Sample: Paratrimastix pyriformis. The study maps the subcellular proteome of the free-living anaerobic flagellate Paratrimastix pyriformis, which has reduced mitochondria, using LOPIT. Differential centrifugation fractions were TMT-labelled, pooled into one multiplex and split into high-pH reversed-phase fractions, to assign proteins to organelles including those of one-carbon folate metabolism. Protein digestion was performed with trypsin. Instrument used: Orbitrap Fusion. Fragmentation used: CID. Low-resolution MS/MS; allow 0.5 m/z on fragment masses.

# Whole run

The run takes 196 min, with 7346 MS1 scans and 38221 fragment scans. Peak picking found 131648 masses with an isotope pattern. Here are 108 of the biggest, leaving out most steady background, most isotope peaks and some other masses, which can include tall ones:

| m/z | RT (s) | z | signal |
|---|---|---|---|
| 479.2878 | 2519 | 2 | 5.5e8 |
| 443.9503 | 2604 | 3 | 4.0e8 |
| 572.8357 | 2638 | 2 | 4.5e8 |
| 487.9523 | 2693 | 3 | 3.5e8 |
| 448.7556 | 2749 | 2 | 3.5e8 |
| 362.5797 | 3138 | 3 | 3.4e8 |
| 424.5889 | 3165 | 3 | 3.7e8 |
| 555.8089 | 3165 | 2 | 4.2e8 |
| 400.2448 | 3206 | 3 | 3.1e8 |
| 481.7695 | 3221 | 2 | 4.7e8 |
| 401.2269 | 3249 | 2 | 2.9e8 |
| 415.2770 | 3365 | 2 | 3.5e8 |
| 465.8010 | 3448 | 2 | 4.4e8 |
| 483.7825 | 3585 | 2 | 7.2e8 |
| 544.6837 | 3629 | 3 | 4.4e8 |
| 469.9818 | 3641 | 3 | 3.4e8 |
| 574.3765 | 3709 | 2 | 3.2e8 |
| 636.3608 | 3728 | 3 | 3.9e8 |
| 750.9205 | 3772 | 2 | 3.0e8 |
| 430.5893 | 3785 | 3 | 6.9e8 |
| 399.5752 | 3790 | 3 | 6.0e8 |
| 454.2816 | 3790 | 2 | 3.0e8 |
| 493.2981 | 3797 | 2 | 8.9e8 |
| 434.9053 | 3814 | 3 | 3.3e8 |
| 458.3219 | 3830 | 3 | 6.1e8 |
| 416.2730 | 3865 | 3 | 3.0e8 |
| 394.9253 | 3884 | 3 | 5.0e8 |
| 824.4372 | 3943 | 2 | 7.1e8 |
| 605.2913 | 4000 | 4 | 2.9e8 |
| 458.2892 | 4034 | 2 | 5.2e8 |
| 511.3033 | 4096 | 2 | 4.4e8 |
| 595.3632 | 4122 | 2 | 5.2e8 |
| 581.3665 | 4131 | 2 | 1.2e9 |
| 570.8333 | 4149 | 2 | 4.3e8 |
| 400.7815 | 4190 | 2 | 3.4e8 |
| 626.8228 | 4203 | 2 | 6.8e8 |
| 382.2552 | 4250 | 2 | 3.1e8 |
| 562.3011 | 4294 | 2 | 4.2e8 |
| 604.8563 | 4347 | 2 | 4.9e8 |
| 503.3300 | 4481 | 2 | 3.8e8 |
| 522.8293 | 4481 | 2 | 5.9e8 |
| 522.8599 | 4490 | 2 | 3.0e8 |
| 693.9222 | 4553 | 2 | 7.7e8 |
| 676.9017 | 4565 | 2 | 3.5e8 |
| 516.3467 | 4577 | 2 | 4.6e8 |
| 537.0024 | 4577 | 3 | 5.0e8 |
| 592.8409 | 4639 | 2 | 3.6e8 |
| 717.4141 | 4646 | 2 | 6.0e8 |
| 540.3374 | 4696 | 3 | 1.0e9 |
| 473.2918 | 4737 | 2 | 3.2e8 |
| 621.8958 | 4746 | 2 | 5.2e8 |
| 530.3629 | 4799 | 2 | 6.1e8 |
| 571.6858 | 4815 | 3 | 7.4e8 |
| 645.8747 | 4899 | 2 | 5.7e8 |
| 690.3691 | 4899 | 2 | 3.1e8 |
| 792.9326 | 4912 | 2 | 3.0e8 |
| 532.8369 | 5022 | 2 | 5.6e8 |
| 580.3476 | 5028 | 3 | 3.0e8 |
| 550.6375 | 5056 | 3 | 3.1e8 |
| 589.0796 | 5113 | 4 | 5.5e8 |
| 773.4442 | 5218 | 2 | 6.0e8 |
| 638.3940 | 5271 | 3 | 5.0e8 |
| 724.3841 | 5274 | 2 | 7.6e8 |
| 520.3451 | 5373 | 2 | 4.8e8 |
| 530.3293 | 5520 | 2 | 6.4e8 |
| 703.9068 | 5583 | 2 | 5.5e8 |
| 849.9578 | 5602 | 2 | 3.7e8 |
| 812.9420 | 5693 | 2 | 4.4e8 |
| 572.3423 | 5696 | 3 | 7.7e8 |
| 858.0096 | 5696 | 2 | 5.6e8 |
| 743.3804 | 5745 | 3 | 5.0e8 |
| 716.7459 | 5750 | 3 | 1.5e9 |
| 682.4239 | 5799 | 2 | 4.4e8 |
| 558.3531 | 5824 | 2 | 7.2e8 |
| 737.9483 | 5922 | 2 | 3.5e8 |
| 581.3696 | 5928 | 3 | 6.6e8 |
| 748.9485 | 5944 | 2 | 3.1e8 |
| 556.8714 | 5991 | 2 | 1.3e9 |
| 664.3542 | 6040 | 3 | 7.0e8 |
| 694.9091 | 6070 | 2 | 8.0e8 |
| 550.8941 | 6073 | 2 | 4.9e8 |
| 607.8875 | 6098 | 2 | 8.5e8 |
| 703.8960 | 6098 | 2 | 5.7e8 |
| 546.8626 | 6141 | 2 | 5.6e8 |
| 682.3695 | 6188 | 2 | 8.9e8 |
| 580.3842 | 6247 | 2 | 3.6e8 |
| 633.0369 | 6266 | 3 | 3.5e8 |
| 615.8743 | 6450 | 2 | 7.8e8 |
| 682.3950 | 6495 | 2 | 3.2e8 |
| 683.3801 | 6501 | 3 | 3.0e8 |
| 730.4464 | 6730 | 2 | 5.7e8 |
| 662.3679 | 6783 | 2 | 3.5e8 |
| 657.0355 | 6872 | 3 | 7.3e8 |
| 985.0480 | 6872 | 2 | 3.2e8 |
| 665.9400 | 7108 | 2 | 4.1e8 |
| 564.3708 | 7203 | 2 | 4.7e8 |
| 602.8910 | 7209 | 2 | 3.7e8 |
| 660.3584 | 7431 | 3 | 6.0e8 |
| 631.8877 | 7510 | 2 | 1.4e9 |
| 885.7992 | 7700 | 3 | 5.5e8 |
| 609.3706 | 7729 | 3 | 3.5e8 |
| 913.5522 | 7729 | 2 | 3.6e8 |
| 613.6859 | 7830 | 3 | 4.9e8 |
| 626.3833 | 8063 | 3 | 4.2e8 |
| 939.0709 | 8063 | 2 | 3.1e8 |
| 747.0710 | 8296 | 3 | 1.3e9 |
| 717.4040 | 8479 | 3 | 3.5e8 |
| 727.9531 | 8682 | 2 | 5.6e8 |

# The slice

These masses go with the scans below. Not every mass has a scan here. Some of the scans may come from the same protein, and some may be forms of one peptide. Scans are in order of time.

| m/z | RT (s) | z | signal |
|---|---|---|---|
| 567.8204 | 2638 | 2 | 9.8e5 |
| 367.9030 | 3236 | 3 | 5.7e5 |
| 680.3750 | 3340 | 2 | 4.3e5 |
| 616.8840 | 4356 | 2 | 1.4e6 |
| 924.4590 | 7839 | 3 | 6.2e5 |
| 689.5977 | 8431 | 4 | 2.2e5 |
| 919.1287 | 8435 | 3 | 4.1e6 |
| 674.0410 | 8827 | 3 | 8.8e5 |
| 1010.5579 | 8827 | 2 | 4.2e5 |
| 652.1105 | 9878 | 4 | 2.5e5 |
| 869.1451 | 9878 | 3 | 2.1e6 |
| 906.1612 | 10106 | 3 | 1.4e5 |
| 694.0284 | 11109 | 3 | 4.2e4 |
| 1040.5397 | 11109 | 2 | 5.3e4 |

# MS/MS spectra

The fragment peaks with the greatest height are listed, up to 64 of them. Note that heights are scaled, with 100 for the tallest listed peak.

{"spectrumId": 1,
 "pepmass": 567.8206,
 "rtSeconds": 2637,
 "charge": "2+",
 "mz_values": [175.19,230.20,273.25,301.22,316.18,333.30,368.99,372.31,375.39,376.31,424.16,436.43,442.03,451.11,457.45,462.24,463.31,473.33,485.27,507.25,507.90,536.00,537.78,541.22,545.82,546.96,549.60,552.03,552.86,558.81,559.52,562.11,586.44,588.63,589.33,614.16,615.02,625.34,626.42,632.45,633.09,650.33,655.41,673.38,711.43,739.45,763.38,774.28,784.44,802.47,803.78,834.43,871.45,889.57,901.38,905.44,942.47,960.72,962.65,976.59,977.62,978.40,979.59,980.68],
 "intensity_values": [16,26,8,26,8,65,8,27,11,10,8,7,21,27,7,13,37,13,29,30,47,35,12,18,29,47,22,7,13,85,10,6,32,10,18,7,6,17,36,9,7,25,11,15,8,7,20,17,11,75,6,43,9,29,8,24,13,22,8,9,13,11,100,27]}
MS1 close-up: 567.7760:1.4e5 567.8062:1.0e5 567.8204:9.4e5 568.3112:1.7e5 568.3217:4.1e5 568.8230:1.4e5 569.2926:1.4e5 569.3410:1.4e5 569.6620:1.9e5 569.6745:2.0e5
Labelled peaks:
mz,ion
175.19,y1 +R
333.30,y3 +SA
462.24,y4 +E
650.33,y6 +TS
763.38,y7 +L
834.43,y8 +A
301.22,b1 +[+229.1629]-A
372.31,b2 +A
485.27,b3 +L
586.44,b4 +T
673.38,b5 +S
802.47,b6 +E
889.57,b7 +S
960.72,b8 +A
316.18,y3-NH3
655.41,b5-H2O
784.44,b6-H2O
871.45,b7-H2O
942.47,b8-H2O
273.25,a1
457.45,a3
558.81,precursor-H2O++
Candidates, best first:
#1 [+229.1629]-AALTSESAR [secure]
Protein: Uncharacterized protein (PAPYR_3244, A0ABQ8UN42)

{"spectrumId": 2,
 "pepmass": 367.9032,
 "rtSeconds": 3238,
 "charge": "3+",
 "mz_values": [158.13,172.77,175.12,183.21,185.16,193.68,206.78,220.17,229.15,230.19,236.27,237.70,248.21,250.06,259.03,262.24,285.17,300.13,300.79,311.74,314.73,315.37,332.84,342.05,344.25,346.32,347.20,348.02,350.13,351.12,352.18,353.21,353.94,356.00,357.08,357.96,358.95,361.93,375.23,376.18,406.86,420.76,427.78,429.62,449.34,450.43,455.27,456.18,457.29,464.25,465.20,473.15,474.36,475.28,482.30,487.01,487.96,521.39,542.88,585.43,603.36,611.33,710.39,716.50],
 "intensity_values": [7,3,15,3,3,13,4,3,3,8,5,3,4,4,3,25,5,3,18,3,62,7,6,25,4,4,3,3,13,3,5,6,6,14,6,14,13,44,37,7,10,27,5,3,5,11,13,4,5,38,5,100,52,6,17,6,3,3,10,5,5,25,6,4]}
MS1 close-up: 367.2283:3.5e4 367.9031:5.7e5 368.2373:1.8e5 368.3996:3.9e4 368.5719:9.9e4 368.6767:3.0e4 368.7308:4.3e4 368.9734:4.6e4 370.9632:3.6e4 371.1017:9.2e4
Labelled peaks:
mz,ion
175.12,y1 +R
262.24,y2 +S
375.23,y3 +L
603.36,y5 +EV
716.50,y6 +L
193.68,b1++ +[+229.1629]-R
314.73,b3++ +LE
420.76,b5++ +VL
464.25,b6++ +S
482.30,b2-NH3
611.33,b3-NH3
455.27,b6-H2O++
361.93,precursor-H2O+++
376.18,y3 iso1
Candidates, best first:
#1 [+229.1629]-RLEVLSR [secure]
Protein: Uncharacterized protein (PAPYR_4272, A0ABQ8UNG8)

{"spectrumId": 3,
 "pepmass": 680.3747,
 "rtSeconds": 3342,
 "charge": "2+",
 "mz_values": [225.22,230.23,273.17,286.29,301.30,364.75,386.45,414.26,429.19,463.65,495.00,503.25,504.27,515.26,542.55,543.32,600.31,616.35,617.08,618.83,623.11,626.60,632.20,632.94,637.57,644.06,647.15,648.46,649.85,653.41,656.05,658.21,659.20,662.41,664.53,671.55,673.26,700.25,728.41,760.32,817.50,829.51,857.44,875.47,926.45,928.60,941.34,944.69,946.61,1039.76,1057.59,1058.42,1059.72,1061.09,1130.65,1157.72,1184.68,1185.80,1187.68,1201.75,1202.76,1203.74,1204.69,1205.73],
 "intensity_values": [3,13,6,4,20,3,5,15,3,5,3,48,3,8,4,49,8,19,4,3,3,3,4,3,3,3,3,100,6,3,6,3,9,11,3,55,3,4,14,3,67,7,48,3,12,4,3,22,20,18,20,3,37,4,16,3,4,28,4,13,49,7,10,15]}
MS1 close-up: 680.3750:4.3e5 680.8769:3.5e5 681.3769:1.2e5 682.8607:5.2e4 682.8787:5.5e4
Labelled peaks:
mz,ion
503.25,y4
760.32,y6 +QE
817.50,y7 +G
946.61,y8 +E
1059.72,y9 +L
301.30,b1 +[+229.1629]-A
414.26,b2 +L
543.32,b3 +E
600.31,b4 +G
728.41,b5 +Q
857.44,b6 +E
944.69,b7 +S
1057.59,b8 +I
1185.80,b9 +Q
286.29,y2-NH3
928.60,y8-H2O
926.45,b7-H2O
1039.76,b8-H2O
273.17,a1
386.45,a2
515.26,a3
829.51,a6
1157.72,a9
671.55,precursor-H2O++
504.27,y4 iso1
1058.42,b8 iso1
Candidates, best first:
#1 [+229.1629]-ALEGQESIQR [secure]
Protein: Uncharacterized protein (PAPYR_4272, A0ABQ8UNG8)

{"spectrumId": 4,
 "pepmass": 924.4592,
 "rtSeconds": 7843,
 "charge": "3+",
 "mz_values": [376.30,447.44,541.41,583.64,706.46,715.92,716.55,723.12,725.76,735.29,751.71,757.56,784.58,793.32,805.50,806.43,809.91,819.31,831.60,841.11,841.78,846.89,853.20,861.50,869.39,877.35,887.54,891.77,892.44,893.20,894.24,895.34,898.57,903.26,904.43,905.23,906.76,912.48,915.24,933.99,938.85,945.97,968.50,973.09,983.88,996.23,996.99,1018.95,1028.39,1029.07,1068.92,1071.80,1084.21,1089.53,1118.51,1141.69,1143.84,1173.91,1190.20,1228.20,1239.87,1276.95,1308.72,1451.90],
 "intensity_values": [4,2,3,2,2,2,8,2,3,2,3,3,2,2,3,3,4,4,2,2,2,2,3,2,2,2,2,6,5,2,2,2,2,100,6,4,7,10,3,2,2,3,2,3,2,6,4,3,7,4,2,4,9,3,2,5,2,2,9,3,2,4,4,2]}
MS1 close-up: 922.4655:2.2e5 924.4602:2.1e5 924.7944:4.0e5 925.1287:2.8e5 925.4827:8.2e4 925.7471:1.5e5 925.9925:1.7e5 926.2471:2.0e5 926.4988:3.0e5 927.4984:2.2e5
Labelled peaks:
mz,ion
376.30,y1 +K[+229.1629]
716.55,y5
831.60,y6 +D
1089.53,y8 +EE
945.97,y14++
1084.21,y16++ +FE
1141.69,y17++ +D
706.46,b9++
784.58,b10++ +R
1028.39,b14++
Candidates, best first:
#1 [+229.1629]-M[+15.9949]IDFEYFGYRDEEDGGLLK[+229.1629] [secure]
Protein: Pre-mRNA-splicing factor ISY1 (PAPYR_3572, A0ABQ8ULX5)

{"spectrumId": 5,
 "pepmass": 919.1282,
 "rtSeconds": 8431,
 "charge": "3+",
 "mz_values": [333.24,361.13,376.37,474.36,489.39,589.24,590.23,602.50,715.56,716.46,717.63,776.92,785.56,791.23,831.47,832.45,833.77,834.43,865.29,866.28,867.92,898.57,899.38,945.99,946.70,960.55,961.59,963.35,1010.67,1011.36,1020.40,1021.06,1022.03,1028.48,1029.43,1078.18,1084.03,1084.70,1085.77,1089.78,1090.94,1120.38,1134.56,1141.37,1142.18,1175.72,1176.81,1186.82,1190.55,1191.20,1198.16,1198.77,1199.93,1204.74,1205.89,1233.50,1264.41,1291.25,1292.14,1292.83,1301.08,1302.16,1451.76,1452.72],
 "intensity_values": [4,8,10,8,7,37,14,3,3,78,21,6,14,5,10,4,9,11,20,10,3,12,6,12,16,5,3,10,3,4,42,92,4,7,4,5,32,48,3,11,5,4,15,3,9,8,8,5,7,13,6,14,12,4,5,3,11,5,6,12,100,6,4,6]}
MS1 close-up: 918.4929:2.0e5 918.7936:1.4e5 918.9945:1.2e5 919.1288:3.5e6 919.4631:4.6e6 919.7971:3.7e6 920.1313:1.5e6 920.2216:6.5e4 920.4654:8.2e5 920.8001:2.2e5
Relative to scan 4, this peptide measures about 15.99 Da lighter. The peaks in common include that scan's y1, y5, y6, y8, y14++ and y16++. Shifted by that mass, divided by the ion's charge: that scan's b14++ to 1020.40.
Labelled peaks:
mz,ion
376.37,y1 +K[+229.1629]
489.39,y2 +L
602.50,y3 +L
716.46,y5 +GG
831.47,y6 +D
960.55,y7 +E
1089.78,y8 +E
1204.74,y9 +D
791.23,y12++ +GYR
945.99,y14++ +YF
1010.67,y15++ +E
1084.03,y16++ +F
1198.16,y18++ +ID
361.13,b1 +[+229.1629]-M
474.36,b2 +I
589.24,b3 +D
865.29,b5 +FE
1028.48,b6 +Y
1175.72,b7 +F
833.77,b11++
898.57,b12++ +E
963.35,b13++ +E
1020.40,b14++ +D
1190.55,b18++
333.24,a1
590.23,b3 iso1
717.63,y5 iso1
832.45,y6 iso1
866.28,b5 iso1
961.59,y7 iso1
1029.43,b6 iso1
1090.94,y8 iso1
Candidates, best first:
#1 [+229.1629]-MIDFEYFGYRDEEDGGLLK[+229.1629] [secure]
Protein: Pre-mRNA-splicing factor ISY1 (PAPYR_3572, A0ABQ8ULX5)

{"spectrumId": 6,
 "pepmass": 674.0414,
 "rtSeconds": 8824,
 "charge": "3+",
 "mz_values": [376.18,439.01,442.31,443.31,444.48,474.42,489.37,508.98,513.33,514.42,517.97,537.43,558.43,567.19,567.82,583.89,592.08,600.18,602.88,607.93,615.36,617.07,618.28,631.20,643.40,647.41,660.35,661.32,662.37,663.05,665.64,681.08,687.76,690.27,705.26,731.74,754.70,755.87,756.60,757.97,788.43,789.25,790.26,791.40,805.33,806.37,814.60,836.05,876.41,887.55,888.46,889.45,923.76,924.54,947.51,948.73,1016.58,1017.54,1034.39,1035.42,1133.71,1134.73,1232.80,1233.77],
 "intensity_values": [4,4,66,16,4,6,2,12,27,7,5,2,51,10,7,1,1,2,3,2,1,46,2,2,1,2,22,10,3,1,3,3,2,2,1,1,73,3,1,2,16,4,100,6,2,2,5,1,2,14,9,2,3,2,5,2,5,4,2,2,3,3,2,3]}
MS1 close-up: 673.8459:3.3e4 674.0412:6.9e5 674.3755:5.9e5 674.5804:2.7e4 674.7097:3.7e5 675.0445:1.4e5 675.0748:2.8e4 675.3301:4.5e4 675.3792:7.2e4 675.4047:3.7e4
Labelled peaks:
mz,ion
442.31,y4
513.33,y5 +A
660.35,y6 +F
788.43,y7 +Q
887.55,y8 +V
947.51,b7
517.97,b8++ +S
1133.71,b9 +V
567.19,b9++
617.07,b10++ +V
681.08,b11++ +Q
754.70,b12++ +F
790.26,b13++ +A
923.76,b16++ +PVA
1016.58,b8-H2O
508.98,b8-H2O++
558.43,b9-H2O++
607.93,b10-H2O++
443.31,y4 iso1
514.42,y5 iso1
661.32,y6 iso1
789.25,y7 iso1
888.46,y8 iso1
1017.54,b8-H2O iso1
Candidates, best first:
#1 [+229.1629]-AELFDAASVVQFAPVAR [secure]
Protein: Tubulin-tyrosine ligase family protein (PAPYR_2372, A0ABQ8UQ97)

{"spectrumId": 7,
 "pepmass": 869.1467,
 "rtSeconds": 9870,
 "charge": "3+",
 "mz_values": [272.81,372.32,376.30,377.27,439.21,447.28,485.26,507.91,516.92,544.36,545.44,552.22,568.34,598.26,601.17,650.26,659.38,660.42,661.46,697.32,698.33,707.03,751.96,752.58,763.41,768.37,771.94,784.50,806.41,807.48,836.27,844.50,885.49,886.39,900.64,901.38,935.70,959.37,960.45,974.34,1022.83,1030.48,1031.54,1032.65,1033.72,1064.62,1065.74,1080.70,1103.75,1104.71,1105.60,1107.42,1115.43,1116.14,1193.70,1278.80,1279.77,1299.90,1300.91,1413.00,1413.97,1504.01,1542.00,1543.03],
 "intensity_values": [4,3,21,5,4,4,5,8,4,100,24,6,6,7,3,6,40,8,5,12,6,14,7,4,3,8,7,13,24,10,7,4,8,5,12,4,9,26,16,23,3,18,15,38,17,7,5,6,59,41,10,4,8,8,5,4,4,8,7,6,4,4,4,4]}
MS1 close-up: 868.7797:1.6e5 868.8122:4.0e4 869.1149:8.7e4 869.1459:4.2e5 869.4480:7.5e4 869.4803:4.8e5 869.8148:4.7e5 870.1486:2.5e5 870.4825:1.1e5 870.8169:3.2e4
Labelled peaks:
mz,ion
376.30,y1 +K[+229.1629]
447.28,y2 +A
544.36,y3 +P
272.81,y3++
659.38,y4 +D
806.41,y5 +F
935.70,y6 +E
1064.62,y7 +E
1193.70,y8 +E
751.96,y11++ +PVL
372.32,b2 +[+229.1629]-AA
485.26,b3 +L
784.50,b6 +LGE
885.49,b7 +T
1032.65,b8 +F
1103.75,b9 +A
1299.90,b11 +PV
1413.00,b12 +L
707.03,b12++
1542.00,b13 +E
900.64,b15++ +EE
974.34,b16++ +F
377.27,y1 iso1
545.44,y3 iso1
660.42,y4 iso1
807.48,y5 iso1
886.39,b7 iso1
1033.72,b8 iso1
1065.74,y7 iso1
1104.71,b9 iso1
1300.91,b11 iso1
1413.97,b12 iso1
1543.03,b13 iso1
Candidates, best first:
#1 [+229.1629]-AALLGETFAPVLEEEFDPAK[+229.1629] [secure]
Protein: tRNAHis guanylyltransferase (PAPYR_2326, A0ABQ8UR26)

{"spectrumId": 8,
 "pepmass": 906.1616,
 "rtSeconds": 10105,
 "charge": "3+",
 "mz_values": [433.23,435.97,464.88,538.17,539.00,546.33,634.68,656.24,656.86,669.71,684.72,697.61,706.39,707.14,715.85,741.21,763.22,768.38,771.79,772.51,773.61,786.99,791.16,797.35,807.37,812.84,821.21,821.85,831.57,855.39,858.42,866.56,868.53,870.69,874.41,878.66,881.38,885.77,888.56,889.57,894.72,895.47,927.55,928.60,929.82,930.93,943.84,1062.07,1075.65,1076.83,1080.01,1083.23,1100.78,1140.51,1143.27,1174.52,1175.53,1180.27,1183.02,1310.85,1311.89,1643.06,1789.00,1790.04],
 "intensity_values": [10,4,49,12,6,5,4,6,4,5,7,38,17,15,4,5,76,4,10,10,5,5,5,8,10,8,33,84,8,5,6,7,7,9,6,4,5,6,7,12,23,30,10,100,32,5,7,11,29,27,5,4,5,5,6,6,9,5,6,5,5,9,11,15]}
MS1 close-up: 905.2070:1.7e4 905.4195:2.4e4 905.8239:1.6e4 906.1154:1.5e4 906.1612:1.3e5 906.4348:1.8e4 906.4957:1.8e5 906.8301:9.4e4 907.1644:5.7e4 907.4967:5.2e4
Labelled peaks:
mz,ion
433.23,y2 +GK[+229.1629]
546.33,y3 +L
831.57,y6 +PTS
928.60,y7 +P
464.88,y7++
1075.65,y8 +F
538.17,y8++
866.56,b5
1310.85,b9
706.39,b10++ +T
771.79,b11++ +M
821.85,b12++ +V
1789.00,b13 +F
894.72,b13++
943.84,b14++ +P
697.61,b10-H2O++
763.22,b11-H2O++
1311.89,b9 iso1
Candidates, best first:
#1 [+229.1629]-FIFTQSDEITMVFPPTSLGK[+229.1629] [probable]
Protein: tRNAHis guanylyltransferase (PAPYR_2326, A0ABQ8UR26)

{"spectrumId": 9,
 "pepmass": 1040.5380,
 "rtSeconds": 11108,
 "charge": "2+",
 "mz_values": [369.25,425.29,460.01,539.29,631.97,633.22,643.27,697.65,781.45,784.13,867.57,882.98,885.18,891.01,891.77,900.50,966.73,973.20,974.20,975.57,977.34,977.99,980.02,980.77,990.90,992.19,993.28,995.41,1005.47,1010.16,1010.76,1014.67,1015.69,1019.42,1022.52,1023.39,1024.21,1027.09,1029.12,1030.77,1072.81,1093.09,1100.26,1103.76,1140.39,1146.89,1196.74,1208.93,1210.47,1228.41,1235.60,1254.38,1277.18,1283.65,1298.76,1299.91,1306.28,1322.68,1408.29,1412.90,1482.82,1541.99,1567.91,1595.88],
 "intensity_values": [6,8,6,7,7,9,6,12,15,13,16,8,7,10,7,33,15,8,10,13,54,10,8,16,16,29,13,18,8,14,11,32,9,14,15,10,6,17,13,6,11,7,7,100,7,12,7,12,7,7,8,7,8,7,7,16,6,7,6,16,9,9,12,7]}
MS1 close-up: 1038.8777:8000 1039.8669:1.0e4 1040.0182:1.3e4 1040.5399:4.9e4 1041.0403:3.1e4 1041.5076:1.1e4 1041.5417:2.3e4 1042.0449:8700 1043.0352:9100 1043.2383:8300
Compared with scan 7, this peptide measures about 525.36 Da lighter. The peaks in common include scan 7's b9, b11, b12 and b13. Shifted by that mass: that scan's y7 to 539.29 (y4 here).
Labelled peaks:
mz,ion
539.29,y4
781.45,y6 +LE
977.34,y8 +PV
1482.82,y13
1595.88,y14 +L
1103.76,b9
1299.91,b11 +PV
1412.90,b12 +L
1541.99,b13 +E
867.57,b7-H2O
1014.67,b8-H2O
1015.69,b8-H2O iso1
Candidates, best first:
#1 [+229.1629]-AALLGETFAPVLEEEFD [secure]
Protein: tRNAHis guanylyltransferase (PAPYR_2326, A0ABQ8UR26)

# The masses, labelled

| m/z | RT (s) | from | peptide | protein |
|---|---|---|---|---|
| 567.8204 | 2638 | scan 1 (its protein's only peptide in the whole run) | [+229.1629]-AALTSESAR | Uncharacterized protein (A0ABQ8UN42) (rests on one peptide) |
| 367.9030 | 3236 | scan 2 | [+229.1629]-RLEVLSR | Uncharacterized protein (A0ABQ8UNG8) |
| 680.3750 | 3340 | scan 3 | [+229.1629]-ALEGQESIQR | Uncharacterized protein (A0ABQ8UNG8) |
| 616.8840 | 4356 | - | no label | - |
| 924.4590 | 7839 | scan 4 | [+229.1629]-M[+15.9949]IDFEYFGYRDEEDGGLLK[+229.1629] | Pre-mRNA-splicing factor ISY1 (A0ABQ8ULX5) |
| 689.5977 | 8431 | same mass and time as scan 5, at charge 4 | [+229.1629]-MIDFEYFGYRDEEDGGLLK[+229.1629] | Pre-mRNA-splicing factor ISY1 (A0ABQ8ULX5) |
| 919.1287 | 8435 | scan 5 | [+229.1629]-MIDFEYFGYRDEEDGGLLK[+229.1629] | Pre-mRNA-splicing factor ISY1 (A0ABQ8ULX5) |
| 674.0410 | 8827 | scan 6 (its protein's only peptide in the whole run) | [+229.1629]-AELFDAASVVQFAPVAR | Tubulin-tyrosine ligase family protein (A0ABQ8UQ97) (rests on one peptide) |
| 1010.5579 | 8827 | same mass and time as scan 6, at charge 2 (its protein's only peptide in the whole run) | [+229.1629]-AELFDAASVVQFAPVAR | Tubulin-tyrosine ligase family protein (A0ABQ8UQ97) (rests on one peptide) |
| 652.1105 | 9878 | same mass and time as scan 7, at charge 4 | [+229.1629]-AALLGETFAPVLEEEFDPAK[+229.1629] | tRNAHis guanylyltransferase (A0ABQ8UR26) |
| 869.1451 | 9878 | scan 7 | [+229.1629]-AALLGETFAPVLEEEFDPAK[+229.1629] | tRNAHis guanylyltransferase (A0ABQ8UR26) |
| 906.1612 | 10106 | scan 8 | [+229.1629]-FIFTQSDEITMVFPPTSLGK[+229.1629] | tRNAHis guanylyltransferase (A0ABQ8UR26) |
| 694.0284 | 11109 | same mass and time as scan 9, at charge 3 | [+229.1629]-AALLGETFAPVLEEEFD | tRNAHis guanylyltransferase (A0ABQ8UR26) |
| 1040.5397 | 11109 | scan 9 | [+229.1629]-AALLGETFAPVLEEEFD | tRNAHis guanylyltransferase (A0ABQ8UR26) |

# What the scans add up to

- Scans 2 and 3: 2 peptides of Uncharacterized protein (PAPYR_4272, A0ABQ8UNG8). These scans cover residues 42-48 and 118-127 of its 602 residues.
- Scans 7, 8 and 9: 3 peptides of tRNAHis guanylyltransferase (PAPYR_2326, A0ABQ8UR26). These scans cover residues 73-92 and 322-341 of its 362 residues.